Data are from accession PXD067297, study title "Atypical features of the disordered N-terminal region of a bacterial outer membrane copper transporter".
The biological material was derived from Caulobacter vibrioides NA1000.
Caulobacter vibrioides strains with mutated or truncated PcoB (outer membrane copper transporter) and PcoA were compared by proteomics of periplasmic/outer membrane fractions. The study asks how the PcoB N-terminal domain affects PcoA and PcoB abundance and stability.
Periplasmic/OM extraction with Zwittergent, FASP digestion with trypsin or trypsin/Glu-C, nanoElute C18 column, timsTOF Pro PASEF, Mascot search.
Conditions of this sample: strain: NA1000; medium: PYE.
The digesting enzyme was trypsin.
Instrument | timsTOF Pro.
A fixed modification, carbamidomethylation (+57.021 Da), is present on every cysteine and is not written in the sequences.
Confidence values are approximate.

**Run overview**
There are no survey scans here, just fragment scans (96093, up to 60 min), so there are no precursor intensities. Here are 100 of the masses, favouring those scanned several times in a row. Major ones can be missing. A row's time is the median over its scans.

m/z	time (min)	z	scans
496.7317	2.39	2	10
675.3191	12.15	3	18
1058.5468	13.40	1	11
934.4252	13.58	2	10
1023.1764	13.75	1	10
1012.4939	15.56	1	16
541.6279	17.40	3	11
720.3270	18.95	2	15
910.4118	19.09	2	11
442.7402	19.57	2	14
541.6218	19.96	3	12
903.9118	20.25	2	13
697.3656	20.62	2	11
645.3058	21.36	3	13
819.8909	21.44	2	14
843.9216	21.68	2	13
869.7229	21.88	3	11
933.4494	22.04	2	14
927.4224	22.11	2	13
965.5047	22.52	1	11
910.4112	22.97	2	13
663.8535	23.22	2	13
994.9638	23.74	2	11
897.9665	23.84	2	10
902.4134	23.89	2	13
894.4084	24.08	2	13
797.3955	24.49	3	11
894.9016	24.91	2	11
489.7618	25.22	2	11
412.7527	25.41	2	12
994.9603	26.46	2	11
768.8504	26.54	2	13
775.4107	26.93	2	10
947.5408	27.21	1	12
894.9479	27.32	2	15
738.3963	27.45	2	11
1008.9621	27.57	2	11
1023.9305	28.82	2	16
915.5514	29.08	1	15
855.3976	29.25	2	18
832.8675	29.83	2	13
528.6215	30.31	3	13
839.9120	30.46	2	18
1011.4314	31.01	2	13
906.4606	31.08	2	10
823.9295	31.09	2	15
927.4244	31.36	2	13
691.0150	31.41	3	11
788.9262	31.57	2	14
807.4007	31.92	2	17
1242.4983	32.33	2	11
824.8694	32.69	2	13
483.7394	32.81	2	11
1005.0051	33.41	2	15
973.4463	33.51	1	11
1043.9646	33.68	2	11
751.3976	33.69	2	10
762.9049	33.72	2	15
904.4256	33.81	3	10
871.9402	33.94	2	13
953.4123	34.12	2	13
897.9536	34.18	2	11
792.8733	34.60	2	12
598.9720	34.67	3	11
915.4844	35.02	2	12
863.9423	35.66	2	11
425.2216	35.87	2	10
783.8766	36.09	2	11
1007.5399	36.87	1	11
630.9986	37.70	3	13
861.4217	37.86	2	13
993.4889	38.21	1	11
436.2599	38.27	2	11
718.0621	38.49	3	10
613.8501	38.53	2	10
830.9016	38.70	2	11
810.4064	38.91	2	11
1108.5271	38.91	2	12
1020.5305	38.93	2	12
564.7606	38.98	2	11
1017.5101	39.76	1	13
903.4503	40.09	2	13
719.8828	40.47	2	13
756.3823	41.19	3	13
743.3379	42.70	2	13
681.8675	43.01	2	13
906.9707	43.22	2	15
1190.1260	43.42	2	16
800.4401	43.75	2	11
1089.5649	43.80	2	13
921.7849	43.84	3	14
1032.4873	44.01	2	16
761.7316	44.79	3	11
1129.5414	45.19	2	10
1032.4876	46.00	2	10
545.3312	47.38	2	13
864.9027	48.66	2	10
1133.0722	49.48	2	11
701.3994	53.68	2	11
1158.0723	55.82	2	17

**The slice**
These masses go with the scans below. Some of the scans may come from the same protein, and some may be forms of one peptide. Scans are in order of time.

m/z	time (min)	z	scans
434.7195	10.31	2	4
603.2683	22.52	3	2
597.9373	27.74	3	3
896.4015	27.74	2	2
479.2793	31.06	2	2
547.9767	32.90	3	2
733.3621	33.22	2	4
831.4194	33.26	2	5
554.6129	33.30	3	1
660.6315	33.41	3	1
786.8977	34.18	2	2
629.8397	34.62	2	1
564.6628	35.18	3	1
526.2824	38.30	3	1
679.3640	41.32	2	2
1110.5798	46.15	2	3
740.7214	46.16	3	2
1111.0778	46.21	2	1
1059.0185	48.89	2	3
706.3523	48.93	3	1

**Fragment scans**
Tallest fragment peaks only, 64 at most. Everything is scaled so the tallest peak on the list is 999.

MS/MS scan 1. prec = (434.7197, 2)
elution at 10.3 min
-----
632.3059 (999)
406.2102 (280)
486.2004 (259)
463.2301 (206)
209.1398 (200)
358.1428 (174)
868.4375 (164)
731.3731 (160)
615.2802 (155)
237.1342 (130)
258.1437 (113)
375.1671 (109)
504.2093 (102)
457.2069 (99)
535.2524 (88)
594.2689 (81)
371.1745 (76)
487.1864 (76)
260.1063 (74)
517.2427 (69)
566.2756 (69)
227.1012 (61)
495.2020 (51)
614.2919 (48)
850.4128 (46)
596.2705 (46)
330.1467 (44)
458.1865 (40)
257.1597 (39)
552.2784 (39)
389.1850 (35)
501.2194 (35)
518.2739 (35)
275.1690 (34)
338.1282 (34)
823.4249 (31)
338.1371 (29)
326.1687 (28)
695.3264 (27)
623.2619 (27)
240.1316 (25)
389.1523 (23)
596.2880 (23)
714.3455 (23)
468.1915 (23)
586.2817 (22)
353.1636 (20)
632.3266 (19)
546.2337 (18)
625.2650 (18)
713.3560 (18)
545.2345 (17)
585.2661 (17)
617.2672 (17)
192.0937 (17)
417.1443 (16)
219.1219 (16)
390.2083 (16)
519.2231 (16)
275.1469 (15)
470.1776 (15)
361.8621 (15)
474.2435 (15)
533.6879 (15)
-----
Candidate sequences:
1. HVPEMQK - 99%
Protein: N-acetyl-gamma-glutamyl-phosphate reductase (argC, B8H555)
Explained peaks: 209.1398 a2, 219.1219 b2-H2O, 227.1012 int PE, 237.1342 b2, 257.1597 y2-H2O, 258.1437 y2-NH3, 260.1063 int MQ, 275.1690 y2, 326.1687 int VPE, 358.1428 int PEM, 389.1850 y3-NH3, 406.2102 y3, 457.2069 int VPEM, 463.2301 b4, 486.2004 int PEMQ, 517.2427 y4-H2O, 535.2524 y4, 566.2756 a5, 594.2689 b5, 614.2919 y5-H2O, 615.2802 y5-NH3, 632.3059 y5, 713.3560 y6-H2O, 714.3455 y6-NH3, 731.3731 y6, 868.4375 prec

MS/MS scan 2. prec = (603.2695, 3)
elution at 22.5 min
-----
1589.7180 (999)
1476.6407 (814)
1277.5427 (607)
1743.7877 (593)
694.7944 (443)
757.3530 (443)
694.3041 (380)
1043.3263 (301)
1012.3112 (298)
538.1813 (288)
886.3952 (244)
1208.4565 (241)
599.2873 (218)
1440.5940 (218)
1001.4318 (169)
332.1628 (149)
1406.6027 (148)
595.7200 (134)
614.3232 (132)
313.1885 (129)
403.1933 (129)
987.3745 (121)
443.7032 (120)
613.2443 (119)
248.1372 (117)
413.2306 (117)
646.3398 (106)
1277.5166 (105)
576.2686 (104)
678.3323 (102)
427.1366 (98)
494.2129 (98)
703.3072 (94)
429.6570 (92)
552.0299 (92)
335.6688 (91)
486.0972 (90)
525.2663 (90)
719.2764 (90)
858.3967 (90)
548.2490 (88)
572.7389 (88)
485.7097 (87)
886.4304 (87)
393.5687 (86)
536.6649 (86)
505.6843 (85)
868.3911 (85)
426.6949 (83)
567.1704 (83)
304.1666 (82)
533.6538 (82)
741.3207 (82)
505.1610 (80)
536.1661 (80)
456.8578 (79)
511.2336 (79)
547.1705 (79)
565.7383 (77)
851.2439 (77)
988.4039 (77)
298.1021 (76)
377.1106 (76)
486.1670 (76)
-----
Candidate sequences:
1. AM[Oxidation]IAQFEDESAADHTR - 99%
Protein: N-acetyl-gamma-glutamyl-phosphate reductase (argC, B8H555)
Explained peaks: 304.1666 a3, 313.1885 int IAQ, 332.1628 b3, 335.6688 y6^2, 403.1933 b4, 413.2306 y3, 443.7032 y8^2, 511.2336 y4-NH3, 565.7383 y10^2, 599.2873 y5, 678.3323 b6, 694.3041 y12-H2O^2, 694.7944 y12-NH3^2, 703.3072 y12^2, 757.3530 y7, 858.3967 b8-CH4SO, 868.3911 y8-H2O, 886.3952 y8, 1001.4318 y9, 1277.5427 y11, 1476.6407 y13, 1589.7180 y14

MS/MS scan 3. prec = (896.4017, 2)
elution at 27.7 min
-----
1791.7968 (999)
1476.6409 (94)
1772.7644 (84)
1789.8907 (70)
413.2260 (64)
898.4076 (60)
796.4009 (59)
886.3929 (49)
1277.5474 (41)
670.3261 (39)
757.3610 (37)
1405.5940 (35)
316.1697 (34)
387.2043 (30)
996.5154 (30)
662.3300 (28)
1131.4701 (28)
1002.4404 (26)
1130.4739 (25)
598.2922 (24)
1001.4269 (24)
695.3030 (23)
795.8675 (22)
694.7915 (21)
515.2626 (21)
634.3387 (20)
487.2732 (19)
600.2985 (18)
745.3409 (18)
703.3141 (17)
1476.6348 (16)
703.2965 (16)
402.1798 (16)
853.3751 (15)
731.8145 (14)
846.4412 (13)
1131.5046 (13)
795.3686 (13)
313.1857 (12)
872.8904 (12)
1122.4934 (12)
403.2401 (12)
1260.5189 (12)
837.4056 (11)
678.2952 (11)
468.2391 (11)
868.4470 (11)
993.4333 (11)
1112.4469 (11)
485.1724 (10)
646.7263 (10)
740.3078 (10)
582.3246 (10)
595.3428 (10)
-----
Relative to scan 2, the neutral mass is about 16.00 Da lighter. Shared peaks include scan 2's y3, y7, y8, y9, y11, y12^2 and y13. Shifted by that mass: scan 2's b3 to 316.1697, b4 to 387.2043, b6 to 662.3300.
Candidate sequences:
1. AMIAQFEDESAADHTR - 99%
Protein: N-acetyl-gamma-glutamyl-phosphate reductase (argC, B8H555)
Explained peaks: 313.1857 int IAQ, 316.1697 b3, 387.2043 b4, 413.2260 y3, 487.2732 a5, 515.2626 b5, 634.3387 a6, 662.3300 b6, 670.3261 y6, 694.7915 y12-NH3^2, 703.2965 y12^2, 757.3610 y7, 795.3686 y14^2, 795.8675 y14^2 M+1, 886.3929 y8, 1001.4269 y9, 1112.4469 y10-H2O, 1122.4934 b10, 1130.4739 y10, 1131.4701 y10 M+1, 1260.5189 y11-NH3, 1277.5474 y11, 1405.5940 y12, 1476.6348 y13, 1791.7968 prec

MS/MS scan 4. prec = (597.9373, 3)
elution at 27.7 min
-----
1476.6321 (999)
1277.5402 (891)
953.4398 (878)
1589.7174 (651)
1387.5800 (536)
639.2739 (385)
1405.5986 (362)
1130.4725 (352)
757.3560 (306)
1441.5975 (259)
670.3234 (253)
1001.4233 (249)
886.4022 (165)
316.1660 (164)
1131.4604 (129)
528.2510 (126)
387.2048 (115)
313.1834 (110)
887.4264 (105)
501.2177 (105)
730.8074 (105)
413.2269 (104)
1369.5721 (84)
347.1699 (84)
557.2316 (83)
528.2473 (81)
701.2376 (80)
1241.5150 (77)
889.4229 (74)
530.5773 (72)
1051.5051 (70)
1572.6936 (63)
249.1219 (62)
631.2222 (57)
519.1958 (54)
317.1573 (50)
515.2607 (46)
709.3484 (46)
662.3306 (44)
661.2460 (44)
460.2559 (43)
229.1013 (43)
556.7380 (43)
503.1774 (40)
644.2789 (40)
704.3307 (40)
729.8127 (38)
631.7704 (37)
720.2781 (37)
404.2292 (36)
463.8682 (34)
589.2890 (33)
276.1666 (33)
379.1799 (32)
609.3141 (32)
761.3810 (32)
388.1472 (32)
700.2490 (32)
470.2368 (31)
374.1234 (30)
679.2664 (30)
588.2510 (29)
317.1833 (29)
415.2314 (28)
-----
The same neutral mass as scan 3, in a different charge state and at about the same time. Shared peaks include scan 3's y6, y7, y8, y9, y10, y11, y12 and y13.
Candidate sequences:
1. AMIAQFEDESAADHTR - 99%
Protein: N-acetyl-gamma-glutamyl-phosphate reductase (argC, B8H555)
Explained peaks: 276.1666 y2, 316.1660 b3, 347.1699 int AQF, 379.1799 y7^2, 387.2048 b4, 413.2269 y3, 460.2559 int IAQF, 501.2177 y9^2, 515.2607 b5, 528.2510 y4, 530.5773 y14^3, 556.7380 y10-H2O^2, 557.2316 y10-NH3^2, 639.2739 y11^2, 662.3306 b6, 670.3234 y6, 729.8127 y13-H2O^2, 757.3560 y7, 886.4022 y8, 1001.4233 y9, 1130.4725 y10, 1277.5402 y11, 1387.5800 y12-H2O, 1405.5986 y12, 1476.6321 y13, 1572.6936 y14-NH3, 1589.7174 y14

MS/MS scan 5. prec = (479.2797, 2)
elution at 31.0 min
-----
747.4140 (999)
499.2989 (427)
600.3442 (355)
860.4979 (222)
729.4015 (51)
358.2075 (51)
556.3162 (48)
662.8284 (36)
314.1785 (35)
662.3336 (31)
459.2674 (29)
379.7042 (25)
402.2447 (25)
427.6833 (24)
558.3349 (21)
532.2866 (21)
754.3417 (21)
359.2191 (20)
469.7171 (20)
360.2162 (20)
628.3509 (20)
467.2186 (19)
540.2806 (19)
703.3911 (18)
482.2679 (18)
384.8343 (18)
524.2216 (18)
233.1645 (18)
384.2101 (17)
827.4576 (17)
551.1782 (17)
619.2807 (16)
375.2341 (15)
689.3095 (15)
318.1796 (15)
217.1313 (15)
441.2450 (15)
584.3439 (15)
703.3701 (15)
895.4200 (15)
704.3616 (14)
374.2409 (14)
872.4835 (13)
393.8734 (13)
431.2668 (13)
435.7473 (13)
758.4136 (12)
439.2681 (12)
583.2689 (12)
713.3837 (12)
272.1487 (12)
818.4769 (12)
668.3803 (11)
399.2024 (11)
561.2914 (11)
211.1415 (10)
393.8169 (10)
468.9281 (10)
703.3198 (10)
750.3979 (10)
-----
Candidate sequences:
1. PIFTPAVGR - 99%
Protein: N-acetyl-gamma-glutamyl-phosphate reductase (argC, B8H555)
Explained peaks: 211.1415 b2, 314.1785 y3-NH3, 358.2075 b3, 402.2447 y4, 431.2668 a4, 441.2450 b4-H2O, 459.2674 b4, 482.2679 y5-NH3, 499.2989 y5, 556.3162 b5, 600.3442 y6, 729.4015 y7-H2O, 747.4140 y7, 860.4979 y8

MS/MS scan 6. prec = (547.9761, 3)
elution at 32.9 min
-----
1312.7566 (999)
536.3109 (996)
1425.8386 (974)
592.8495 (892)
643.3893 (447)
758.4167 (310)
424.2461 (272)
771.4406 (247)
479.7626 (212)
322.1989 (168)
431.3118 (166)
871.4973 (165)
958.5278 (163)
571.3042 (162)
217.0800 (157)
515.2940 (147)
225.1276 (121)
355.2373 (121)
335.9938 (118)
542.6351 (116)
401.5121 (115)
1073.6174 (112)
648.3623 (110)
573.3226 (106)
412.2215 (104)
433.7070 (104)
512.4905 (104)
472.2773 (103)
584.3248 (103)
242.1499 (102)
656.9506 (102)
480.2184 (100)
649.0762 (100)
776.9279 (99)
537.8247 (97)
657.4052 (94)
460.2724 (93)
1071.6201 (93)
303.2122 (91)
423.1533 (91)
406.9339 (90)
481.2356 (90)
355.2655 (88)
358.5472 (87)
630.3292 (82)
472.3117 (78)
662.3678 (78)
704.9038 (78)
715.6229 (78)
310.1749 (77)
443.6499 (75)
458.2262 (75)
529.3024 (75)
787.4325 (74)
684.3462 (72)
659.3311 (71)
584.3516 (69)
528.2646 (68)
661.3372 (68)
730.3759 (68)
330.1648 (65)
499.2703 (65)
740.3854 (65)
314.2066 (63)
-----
Candidate sequences:
1. TDLQLISIDPDKRK - 99%
Protein: N-acetyl-gamma-glutamyl-phosphate reductase (argC, B8H555)
Explained peaks: 217.0800 b2, 242.1499 int LQ, 303.2122 y2, 314.2066 int LIS, 322.1989 y5^2, 330.1648 b3, 431.3118 y3, 458.2262 b4, 479.7626 y8^2, 529.3024 y4-NH3, 536.3109 y9^2, 571.3042 b5, 584.3516 y10-NH3^2, 592.8495 y10^2, 643.3893 y5, 648.3623 y11-NH3^2, 704.9038 y12-NH3^2, 758.4167 y6, 871.4973 y7, 958.5278 y8, 1071.6201 y9, 1312.7566 y11, 1425.8386 y12

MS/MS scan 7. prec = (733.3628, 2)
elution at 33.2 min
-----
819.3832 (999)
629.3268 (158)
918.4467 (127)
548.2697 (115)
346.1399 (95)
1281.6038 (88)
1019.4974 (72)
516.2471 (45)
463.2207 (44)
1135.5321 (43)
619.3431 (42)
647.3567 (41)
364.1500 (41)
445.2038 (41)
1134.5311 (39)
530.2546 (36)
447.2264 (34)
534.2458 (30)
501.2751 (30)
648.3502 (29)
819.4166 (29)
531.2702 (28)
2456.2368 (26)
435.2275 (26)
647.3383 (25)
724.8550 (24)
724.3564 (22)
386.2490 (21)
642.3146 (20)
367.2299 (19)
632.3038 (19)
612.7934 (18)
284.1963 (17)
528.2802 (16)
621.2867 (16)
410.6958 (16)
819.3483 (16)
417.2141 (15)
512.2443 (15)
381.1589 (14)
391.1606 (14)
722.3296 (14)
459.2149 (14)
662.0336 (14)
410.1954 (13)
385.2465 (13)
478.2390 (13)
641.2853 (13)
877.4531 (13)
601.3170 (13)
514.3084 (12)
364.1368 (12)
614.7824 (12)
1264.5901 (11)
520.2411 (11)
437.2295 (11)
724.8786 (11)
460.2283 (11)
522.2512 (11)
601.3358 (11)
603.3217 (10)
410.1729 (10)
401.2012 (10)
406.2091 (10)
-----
Candidate sequences:
1. AIFDTVPTTDTER - 99%
Protein: Proline iminopeptidase (CCNA_01567, A0A0H3C8E6)
Explained peaks: 346.1399 int FDT-H2O, 364.1500 int FDT, 410.1954 y7^2, 447.2264 b4, 463.2207 int FDTV, 520.2411 y4, 530.2546 b5-H2O, 548.2697 b5, 619.3431 a6, 621.2867 y5, 629.3268 b6-H2O, 632.3038 y11-H2O^2, 647.3383 b6, 722.3296 y6, 724.3564 prec-H2O^2, 724.8550 prec-NH3^2, 819.3832 y7, 918.4467 y8, 1019.4974 y9, 1134.5311 y10, 1135.5321 y10 M+1, 1264.5901 y11-NH3, 1281.6038 y11

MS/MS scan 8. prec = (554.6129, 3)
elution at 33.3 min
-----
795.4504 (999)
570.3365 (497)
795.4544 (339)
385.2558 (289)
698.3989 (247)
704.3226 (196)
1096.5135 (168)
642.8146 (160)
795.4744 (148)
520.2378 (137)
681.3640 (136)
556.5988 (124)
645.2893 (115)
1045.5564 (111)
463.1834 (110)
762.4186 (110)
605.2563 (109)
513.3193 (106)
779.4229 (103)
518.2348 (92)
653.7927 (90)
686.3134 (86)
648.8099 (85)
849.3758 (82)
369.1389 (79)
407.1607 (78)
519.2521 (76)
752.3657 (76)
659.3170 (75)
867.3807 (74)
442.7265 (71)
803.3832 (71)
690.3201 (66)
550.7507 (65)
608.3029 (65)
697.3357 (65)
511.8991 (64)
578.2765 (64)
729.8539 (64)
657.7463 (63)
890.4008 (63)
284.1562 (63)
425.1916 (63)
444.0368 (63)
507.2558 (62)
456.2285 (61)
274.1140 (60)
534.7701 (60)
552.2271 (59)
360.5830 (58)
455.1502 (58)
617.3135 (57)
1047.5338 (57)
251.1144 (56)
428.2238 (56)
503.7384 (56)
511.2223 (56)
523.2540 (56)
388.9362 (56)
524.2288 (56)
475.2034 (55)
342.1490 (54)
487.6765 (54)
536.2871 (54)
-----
Candidate sequences:
1. VTTEWSYPQGQPLR - 99%
Protein: Proline iminopeptidase (CCNA_01567, A0A0H3C8E6)
Explained peaks: 284.1562 b3-H2O, 385.2558 y3, 513.3193 y4, 570.3365 y5, 681.3640 y6-NH3, 686.3134 b6-H2O, 698.3989 y6, 704.3226 b6, 795.4504 y7, 849.3758 b7-H2O, 867.3807 b7, 1045.5564 y9

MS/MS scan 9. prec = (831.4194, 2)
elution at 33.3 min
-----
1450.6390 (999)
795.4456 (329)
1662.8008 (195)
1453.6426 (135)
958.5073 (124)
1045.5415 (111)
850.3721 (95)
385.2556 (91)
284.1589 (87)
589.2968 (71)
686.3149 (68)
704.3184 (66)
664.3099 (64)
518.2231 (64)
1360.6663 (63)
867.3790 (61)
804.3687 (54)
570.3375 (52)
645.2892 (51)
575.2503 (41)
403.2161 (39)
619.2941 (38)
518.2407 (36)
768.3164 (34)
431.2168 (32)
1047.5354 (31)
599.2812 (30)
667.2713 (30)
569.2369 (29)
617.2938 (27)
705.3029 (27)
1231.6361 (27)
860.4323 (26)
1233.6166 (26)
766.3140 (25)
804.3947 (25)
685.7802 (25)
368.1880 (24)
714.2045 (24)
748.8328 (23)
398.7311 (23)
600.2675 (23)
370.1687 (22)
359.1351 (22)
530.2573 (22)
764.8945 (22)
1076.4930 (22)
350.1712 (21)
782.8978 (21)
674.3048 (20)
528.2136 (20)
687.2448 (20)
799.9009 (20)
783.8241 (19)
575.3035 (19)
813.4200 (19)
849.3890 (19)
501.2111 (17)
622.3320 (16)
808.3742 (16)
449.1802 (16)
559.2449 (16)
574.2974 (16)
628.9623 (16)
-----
Same neutral mass as scan 8, at another charge and at about the same time. Shared peaks include that scan's b6, b7, y3, y5, y7 and y9.
Candidate sequences:
1. VTTEWSYPQGQPLR - 99%
Protein: Proline iminopeptidase (CCNA_01567, A0A0H3C8E6)
Explained peaks: 284.1589 b3-H2O, 385.2556 y3, 403.2161 a4, 431.2168 b4, 518.2231 int TTEW, 570.3375 y5, 589.2968 a5, 599.2812 b5-H2O, 617.2938 b5, 686.3149 b6-H2O, 704.3184 b6, 795.4456 y7, 849.3890 b7-H2O, 867.3790 b7, 958.5073 y8, 1045.5415 y9, 1231.6361 y10, 1360.6663 y11

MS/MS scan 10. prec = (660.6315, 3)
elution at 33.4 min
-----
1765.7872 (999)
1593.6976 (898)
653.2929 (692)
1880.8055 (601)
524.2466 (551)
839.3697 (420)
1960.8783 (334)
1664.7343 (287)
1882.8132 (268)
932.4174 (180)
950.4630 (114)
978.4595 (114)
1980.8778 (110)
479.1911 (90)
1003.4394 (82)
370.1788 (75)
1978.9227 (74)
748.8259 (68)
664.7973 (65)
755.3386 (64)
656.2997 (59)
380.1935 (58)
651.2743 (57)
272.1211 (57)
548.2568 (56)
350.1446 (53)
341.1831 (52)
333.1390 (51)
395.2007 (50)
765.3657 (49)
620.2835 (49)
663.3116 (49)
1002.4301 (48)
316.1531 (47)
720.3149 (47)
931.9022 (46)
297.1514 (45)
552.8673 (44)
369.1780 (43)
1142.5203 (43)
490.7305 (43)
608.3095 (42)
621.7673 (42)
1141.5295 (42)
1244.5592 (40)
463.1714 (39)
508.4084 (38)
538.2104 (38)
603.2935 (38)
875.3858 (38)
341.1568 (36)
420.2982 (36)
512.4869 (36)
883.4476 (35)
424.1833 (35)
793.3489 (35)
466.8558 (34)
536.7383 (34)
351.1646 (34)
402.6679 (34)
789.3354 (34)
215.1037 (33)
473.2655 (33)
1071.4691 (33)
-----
Candidate sequences:
1. VDTAPDHELYWEEYGR - 99%
Protein: Proline iminopeptidase (CCNA_01567, A0A0H3C8E6)
Explained peaks: 215.1037 b2, 316.1531 b3, 350.1446 int PDH, 369.1780 b4-H2O, 380.1935 int HEL, 395.2007 y3, 424.1833 b8-H2O^2, 479.1911 int YWE, 524.2466 y4, 653.2929 y5, 748.8259 y11^2, 755.3386 int PDHELY, 793.3489 b13^2, 839.3697 y6, 931.9022 y15-H2O^2, 950.4630 a9, 978.4595 b9, 1002.4301 y7, 1141.5295 b10, 1244.5592 y9, 1593.6976 y12, 1664.7343 y13, 1765.7872 y14, 1880.8055 y15

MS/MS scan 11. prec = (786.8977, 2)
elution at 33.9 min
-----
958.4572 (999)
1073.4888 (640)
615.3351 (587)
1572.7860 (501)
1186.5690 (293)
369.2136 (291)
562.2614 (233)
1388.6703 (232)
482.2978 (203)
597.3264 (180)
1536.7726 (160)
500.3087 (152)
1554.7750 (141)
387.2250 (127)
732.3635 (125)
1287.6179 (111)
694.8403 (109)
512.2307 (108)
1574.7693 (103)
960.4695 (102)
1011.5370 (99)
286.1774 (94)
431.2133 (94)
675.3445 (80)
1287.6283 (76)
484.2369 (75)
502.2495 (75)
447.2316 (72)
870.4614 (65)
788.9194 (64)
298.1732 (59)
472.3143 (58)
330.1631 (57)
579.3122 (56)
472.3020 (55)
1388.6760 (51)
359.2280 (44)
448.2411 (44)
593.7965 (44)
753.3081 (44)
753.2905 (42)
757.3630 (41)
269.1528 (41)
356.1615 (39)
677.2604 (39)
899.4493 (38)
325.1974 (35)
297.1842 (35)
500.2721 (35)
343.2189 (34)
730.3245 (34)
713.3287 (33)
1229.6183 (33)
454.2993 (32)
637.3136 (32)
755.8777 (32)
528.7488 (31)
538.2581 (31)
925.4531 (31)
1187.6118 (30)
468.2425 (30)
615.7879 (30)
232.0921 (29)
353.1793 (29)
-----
Candidate sequences:
1. ALTTLDPEGLN[Deamidated]GTNR - 98%
Protein: N-acetyl-gamma-glutamyl-phosphate reductase (argC, B8H555)
Explained peaks: 286.1774 b3, 359.2280 a4, 369.2136 b4-H2O, 387.2250 b4, 431.2133 y8^2, 447.2316 y4, 472.3143 a5, 482.2978 b5-H2O, 500.3087 b5, 562.2614 y5, 593.7965 y11^2, 597.3264 b6-H2O, 615.3351 b6, 675.3445 y6, 694.8403 y13^2, 732.3635 y7, 958.4572 y9, 1011.5370 b10, 1073.4888 y10, 1186.5690 y11, 1287.6179 y12, 1388.6703 y13, 1572.7860 prec

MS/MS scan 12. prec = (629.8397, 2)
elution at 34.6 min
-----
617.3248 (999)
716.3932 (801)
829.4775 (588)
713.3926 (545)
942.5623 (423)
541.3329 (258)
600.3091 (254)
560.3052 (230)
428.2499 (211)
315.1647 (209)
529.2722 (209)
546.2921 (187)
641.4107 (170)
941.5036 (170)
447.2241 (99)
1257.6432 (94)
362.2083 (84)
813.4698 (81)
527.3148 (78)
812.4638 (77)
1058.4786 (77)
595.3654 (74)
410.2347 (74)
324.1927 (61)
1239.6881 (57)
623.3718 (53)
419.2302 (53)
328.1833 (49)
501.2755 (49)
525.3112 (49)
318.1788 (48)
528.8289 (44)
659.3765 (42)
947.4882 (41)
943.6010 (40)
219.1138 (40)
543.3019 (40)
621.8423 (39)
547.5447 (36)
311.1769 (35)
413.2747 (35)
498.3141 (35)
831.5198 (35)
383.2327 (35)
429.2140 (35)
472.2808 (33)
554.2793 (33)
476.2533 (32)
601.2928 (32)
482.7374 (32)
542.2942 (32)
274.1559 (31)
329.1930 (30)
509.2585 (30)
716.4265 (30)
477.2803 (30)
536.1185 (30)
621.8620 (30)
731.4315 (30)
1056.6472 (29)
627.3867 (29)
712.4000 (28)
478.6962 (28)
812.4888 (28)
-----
Candidate sequences:
1. AFVEVIAPEQR - 99%
Protein: Proline iminopeptidase (CCNA_01567, A0A0H3C8E6)
Explained peaks: 219.1138 b2, 318.1788 b3, 419.2302 a4, 429.2140 b4-H2O, 447.2241 b4, 529.2722 y4, 546.2921 b5, 600.3091 y5, 659.3765 b6, 712.4000 b7-H2O, 713.3926 y6, 812.4638 y7, 813.4698 y7 M+1, 941.5036 y8
Probably co-isolated: SNILLVGPTGTGK, 2+, precursor 628.86. Ions: 315.1647 b3, 428.2499 b4, 541.3329 b5, 560.3052 y6, 617.3248 y7, 716.3932 y8, 829.4775 y9, 942.5623 y10

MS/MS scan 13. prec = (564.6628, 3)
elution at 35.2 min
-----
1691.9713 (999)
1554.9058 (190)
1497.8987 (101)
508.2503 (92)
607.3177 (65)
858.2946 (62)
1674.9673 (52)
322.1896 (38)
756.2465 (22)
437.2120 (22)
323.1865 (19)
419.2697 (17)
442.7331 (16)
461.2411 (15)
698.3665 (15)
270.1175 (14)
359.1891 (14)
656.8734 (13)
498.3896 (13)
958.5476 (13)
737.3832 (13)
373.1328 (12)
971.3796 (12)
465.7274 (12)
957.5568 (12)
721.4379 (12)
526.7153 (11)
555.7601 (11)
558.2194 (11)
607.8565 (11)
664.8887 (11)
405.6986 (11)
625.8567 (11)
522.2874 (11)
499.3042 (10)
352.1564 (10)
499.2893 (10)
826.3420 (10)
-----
Candidate sequences:
1. HGGLLTRPIFTPAVGR - 90%
Protein: N-acetyl-gamma-glutamyl-phosphate reductase (argC, B8H555)
Explained peaks: 499.3042 y5, 607.8565 y11^2, 957.5568 y9, 1497.8987 y14, 1691.9713 prec

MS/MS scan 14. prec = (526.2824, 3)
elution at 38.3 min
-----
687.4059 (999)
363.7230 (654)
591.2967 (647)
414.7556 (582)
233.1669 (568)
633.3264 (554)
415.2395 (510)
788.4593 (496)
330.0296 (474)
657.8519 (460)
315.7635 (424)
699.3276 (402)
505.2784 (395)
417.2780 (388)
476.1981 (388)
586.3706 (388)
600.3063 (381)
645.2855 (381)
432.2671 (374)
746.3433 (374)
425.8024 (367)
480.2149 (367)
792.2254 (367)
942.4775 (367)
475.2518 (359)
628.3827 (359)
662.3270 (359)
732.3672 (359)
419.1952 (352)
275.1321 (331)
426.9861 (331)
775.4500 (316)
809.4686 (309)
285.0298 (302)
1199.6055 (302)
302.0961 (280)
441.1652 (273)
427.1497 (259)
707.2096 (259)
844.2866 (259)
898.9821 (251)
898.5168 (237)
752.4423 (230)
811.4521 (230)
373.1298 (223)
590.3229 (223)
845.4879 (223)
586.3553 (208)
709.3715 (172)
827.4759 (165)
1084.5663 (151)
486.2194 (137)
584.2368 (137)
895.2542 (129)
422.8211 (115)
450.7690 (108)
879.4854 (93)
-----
Candidate sequences:
1. VFIDGEAGTTGLQIR - 90%
Protein: N-acetyl-gamma-glutamyl-phosphate reductase (argC, B8H555)
Explained peaks: 302.0961 int DGE, 475.2518 b4, 586.3706 y5, 600.3063 y12-H2O^2, 687.4059 y6, 732.3672 b7, 788.4593 y7, 827.4759 y8-H2O, 845.4879 y8, 898.5168 y9-H2O, 1084.5663 y11-H2O, 1199.6055 y12-H2O

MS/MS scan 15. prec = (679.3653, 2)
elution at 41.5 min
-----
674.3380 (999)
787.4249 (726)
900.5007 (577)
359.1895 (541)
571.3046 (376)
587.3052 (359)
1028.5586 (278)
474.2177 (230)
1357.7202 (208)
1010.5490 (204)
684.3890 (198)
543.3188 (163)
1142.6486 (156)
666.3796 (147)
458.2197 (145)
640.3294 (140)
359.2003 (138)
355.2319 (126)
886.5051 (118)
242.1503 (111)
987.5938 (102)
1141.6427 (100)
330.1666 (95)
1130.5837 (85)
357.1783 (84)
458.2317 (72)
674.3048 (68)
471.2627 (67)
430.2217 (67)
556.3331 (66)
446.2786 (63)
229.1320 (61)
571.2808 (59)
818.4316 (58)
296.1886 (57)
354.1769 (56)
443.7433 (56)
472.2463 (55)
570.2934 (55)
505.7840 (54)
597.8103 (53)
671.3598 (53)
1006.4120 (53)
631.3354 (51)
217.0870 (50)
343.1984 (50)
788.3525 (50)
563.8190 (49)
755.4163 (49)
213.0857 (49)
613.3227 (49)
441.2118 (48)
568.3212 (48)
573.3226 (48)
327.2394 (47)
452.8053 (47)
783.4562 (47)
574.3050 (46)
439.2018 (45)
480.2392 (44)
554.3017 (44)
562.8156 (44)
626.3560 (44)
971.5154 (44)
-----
Compared with scan 6, the neutral mass is about 284.19 Da lighter. Recurring here: that scan's b3, b4 and b5. Shifted by that mass: scan 6's y5 to 359.1895 (y3 here), y6 to 474.2177 (y4 here), y7 to 587.3052 (y5 here), y8 to 674.3380 (y6 here), y9 to 787.4249 (y7 here).
Candidate sequences:
1. TDLQLISIDPDK - 99%
Protein: N-acetyl-gamma-glutamyl-phosphate reductase (argC, B8H555)
Explained peaks: 213.0857 int DP, 242.1503 int LQ, 330.1666 b3, 355.2319 int LQL, 357.1783 int DLQ, 359.1895 y3, 458.2197 b4, 474.2177 y4, 505.7840 y9-H2O^2, 562.8156 y10-NH3^2, 571.3046 b5, 587.3052 y5, 666.3796 b6-H2O, 674.3380 y6, 684.3890 b6, 787.4249 y7, 900.5007 y8, 1010.5490 y9-H2O, 1028.5586 y9, 1141.6427 y10, 1357.7202 prec

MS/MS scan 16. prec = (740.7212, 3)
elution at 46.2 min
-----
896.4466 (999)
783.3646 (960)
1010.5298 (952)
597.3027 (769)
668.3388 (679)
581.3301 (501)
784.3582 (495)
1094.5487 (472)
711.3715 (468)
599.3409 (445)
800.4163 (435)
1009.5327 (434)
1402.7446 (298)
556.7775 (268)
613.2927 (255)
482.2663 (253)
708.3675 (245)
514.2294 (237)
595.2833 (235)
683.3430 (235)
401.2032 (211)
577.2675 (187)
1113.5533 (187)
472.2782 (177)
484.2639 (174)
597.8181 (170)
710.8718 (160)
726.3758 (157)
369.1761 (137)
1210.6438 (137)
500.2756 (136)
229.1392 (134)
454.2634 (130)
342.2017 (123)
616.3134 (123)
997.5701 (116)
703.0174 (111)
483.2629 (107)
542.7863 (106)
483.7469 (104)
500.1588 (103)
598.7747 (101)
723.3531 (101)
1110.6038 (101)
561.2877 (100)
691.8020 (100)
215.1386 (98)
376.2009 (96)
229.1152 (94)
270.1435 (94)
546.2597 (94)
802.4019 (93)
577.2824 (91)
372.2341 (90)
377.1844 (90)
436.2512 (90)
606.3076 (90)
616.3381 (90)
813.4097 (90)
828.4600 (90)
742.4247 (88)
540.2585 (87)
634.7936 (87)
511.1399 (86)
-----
Candidate sequences:
1. EAVSLVSNPNTVIIDASTAYR - 90%
Protein: N-acetyl-gamma-glutamyl-phosphate reductase (argC, B8H555)
Explained peaks: 342.2017 int IID, 369.1761 b4-H2O, 472.2782 a5, 482.2663 b5-H2O, 500.2756 b5, 581.3301 b6-H2O, 597.3027 y5, 599.3409 b6, 668.3388 y6, 710.8718 y13^2, 783.3646 y7, 800.4163 b8, 802.4019 y15-H2O^2, 896.4466 y8, 1009.5327 y9, 1010.5298 y19^2, 1094.5487 b11-H2O, 1402.7446 y13-H2O

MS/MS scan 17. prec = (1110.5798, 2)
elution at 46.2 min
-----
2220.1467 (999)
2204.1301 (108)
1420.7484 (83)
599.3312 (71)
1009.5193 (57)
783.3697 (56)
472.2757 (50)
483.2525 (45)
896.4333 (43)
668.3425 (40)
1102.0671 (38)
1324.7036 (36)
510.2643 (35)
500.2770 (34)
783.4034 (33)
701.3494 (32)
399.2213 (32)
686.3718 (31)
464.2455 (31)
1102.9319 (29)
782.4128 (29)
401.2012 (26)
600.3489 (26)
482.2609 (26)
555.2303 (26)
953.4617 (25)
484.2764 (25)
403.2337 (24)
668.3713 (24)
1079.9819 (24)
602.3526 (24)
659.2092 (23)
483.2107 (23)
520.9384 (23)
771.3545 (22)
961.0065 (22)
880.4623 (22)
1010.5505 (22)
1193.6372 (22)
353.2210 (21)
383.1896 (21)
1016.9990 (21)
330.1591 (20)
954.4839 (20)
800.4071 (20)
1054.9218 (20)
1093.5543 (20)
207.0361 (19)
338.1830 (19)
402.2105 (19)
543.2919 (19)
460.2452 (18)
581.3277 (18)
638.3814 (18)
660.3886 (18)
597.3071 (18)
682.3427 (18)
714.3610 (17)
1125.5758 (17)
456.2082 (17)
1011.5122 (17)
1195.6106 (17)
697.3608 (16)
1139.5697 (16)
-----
The same neutral mass as scan 16, in a different charge state and at about the same time. Recurring here: scan 16's b6, b8, y5, y6, y7, y8, y9 and y19^2.
Candidate sequences:
1. EAVSLVSNPNTVIIDASTAYR - 99%
Protein: N-acetyl-gamma-glutamyl-phosphate reductase (argC, B8H555)
Explained peaks: 338.1830 y2, 472.2757 a5, 482.2609 b5-H2O, 500.2770 b5, 510.2643 y4, 581.3277 b6-H2O, 597.3071 y5, 599.3312 b6, 668.3425 y6, 668.3713 b7-H2O, 686.3718 b7, 782.4128 b8-H2O, 783.3697 y7, 783.4034 b8-NH3, 800.4071 b8, 896.4333 y8, 961.0065 y18^2, 1009.5193 y9, 1010.5505 y19^2, 1011.5122 b10, 1102.0671 prec-NH3^2, 1193.6372 b12-H2O, 1324.7036 b13, 1420.7484 y13, 2220.1467 prec

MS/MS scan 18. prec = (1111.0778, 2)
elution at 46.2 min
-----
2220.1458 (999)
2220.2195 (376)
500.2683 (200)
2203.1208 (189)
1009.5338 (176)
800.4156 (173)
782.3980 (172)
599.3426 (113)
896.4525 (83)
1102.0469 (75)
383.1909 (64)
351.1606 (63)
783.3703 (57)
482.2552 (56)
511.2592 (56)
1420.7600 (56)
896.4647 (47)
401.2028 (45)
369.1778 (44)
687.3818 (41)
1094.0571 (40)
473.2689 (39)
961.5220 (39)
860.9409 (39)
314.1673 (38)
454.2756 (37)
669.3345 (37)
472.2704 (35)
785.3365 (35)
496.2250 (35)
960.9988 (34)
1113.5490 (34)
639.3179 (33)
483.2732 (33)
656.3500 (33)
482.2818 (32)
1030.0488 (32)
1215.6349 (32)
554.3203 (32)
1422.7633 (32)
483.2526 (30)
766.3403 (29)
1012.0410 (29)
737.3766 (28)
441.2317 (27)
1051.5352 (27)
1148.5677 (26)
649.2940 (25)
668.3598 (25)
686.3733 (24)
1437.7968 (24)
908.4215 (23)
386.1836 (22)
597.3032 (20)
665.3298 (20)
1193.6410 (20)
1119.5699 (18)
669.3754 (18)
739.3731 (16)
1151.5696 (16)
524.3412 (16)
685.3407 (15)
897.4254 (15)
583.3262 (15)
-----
Candidate sequences:
1. EAVSLVSNPNTVIIDASTAYR isolated at M+1 - 90%
Protein: N-acetyl-gamma-glutamyl-phosphate reductase (argC, B8H555)
Explained peaks: 369.1778 b4-H2O, 482.2552 b5-H2O, 500.2683 b5, 597.3032 y5, 599.3426 b6, 668.3598 b7-H2O, 686.3733 b7, 687.3818 b7 M+1, 766.3403 y7-NH3, 782.3980 b8-H2O, 783.3703 y7, 800.4156 b8, 860.9409 y16^2, 896.4525 y8, 960.9988 y18^2, 1009.5338 y9, 1102.0469 prec-NH3^2, 1420.7600 y13, 1437.7968 b14, 2220.1458 prec

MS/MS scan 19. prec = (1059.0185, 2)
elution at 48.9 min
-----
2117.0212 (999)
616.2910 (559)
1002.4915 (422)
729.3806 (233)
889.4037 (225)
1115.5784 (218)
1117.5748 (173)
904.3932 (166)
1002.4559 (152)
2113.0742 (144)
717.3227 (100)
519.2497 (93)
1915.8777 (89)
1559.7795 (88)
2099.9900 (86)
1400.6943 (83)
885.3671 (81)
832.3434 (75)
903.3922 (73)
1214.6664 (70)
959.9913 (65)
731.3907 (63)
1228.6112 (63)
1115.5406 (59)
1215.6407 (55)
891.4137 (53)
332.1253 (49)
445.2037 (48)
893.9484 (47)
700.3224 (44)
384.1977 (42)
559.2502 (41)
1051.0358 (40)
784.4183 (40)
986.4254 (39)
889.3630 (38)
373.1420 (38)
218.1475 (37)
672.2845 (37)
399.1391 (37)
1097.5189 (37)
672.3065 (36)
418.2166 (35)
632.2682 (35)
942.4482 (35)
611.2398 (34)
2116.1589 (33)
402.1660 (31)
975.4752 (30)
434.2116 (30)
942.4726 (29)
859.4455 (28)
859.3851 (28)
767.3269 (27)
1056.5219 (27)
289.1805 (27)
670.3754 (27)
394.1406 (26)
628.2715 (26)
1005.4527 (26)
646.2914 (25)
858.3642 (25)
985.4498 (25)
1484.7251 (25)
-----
Candidate sequences:
1. AEMLNSADAVILCLPDDAAK - 99%
Protein: N-acetyl-gamma-glutamyl-phosphate reductase (argC, B8H555)
Explained peaks: 218.1475 y2, 332.1253 b3, 445.2037 b4, 519.2497 y5, 559.2502 b5, 616.2910 y6, 628.2715 b6-H2O, 646.2914 b6, 717.3227 b7, 729.3806 y7, 832.3434 b8, 885.3671 b9-H2O, 889.4037 y8, 903.3922 b9, 985.4498 y9-NH3, 1002.4559 b10, 1002.4915 y9, 1097.5189 b11-H2O, 1115.5406 b11, 1115.5784 y10, 1214.6664 y11, 1228.6112 b12, 1400.6943 y13, 1484.7251 b14-NH3, 2117.0212 prec

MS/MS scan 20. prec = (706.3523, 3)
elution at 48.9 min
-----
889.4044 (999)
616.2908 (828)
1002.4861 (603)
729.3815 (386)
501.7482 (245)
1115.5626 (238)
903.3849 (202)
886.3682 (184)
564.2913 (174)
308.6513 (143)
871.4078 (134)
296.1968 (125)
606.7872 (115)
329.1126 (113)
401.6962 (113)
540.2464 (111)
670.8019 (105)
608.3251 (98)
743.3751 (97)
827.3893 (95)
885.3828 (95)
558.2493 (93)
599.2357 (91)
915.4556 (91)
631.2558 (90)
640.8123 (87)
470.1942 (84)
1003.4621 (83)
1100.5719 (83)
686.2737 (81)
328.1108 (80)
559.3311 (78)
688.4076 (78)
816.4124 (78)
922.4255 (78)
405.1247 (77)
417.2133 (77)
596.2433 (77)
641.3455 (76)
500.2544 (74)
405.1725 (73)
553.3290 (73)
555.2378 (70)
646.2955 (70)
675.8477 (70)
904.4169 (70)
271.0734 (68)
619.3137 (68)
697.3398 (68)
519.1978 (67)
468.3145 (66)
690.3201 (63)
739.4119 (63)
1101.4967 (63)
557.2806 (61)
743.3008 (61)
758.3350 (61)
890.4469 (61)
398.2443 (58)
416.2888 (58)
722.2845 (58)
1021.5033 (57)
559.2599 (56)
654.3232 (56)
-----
Same neutral mass as scan 19, at another charge and at about the same time. Shared peaks include scan 19's b5, b6, b9, y6, y7, y8, y9 and y10.
Candidate sequences:
1. AEMLNSADAVILCLPDDAAK - 90%
Protein: N-acetyl-gamma-glutamyl-phosphate reductase (argC, B8H555)
Explained peaks: 308.6513 y6^2, 328.1108 int PDD, 501.7482 y9^2, 559.2599 b5, 616.2908 y6, 646.2955 b6, 729.3815 y7, 871.4078 y8-H2O, 885.3828 b9-H2O, 886.3682 b9-NH3, 889.4044 y8, 903.3849 b9, 1002.4861 y9, 1115.5626 y10

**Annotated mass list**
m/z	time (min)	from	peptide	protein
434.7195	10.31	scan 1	HVPEMQK	argC
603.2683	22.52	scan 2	AM[Oxidation]IAQFEDESAADHTR	argC
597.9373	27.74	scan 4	AMIAQFEDESAADHTR	argC
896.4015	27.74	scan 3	AMIAQFEDESAADHTR	argC
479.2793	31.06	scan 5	PIFTPAVGR	argC
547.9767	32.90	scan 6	TDLQLISIDPDKRK	argC
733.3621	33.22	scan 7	AIFDTVPTTDTER	Proline iminopeptidase (A0A0H3C8E6)
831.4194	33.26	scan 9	VTTEWSYPQGQPLR	Proline iminopeptidase (A0A0H3C8E6)
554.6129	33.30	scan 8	VTTEWSYPQGQPLR	Proline iminopeptidase (A0A0H3C8E6)
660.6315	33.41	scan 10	VDTAPDHELYWEEYGR	Proline iminopeptidase (A0A0H3C8E6)
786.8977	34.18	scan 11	ALTTLDPEGLN[Deamidated]GTNR	argC
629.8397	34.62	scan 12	AFVEVIAPEQR	Proline iminopeptidase (A0A0H3C8E6)
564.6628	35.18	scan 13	HGGLLTRPIFTPAVGR	argC
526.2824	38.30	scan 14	VFIDGEAGTTGLQIR	argC
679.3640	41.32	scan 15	TDLQLISIDPDK	argC
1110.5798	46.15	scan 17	EAVSLVSNPNTVIIDASTAYR	argC
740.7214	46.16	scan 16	EAVSLVSNPNTVIIDASTAYR	argC
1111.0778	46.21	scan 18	EAVSLVSNPNTVIIDASTAYR isolated at M+1	argC
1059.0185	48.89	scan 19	AEMLNSADAVILCLPDDAAK	argC
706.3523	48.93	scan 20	AEMLNSADAVILCLPDDAAK	argC

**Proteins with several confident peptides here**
- Scans 1, 2, 3, 4, 5, 6, 11, 13, 14, 15, 16, 17, 18, 19 and 20: 10 peptides of N-acetyl-gamma-glutamyl-phosphate reductase (argC, B8H555). These scans cover residues 7-21, 28-41, 47-87, 156-171, 185-207 and 256-270 of its 317 residues.
- Scans 7, 8, 9, 10 and 12: 4 peptides of Proline iminopeptidase (CCNA_01567, A0A0H3C8E6). These scans cover residues 12-25, 31-46, 199-209 and 218-230 of its 361 residues.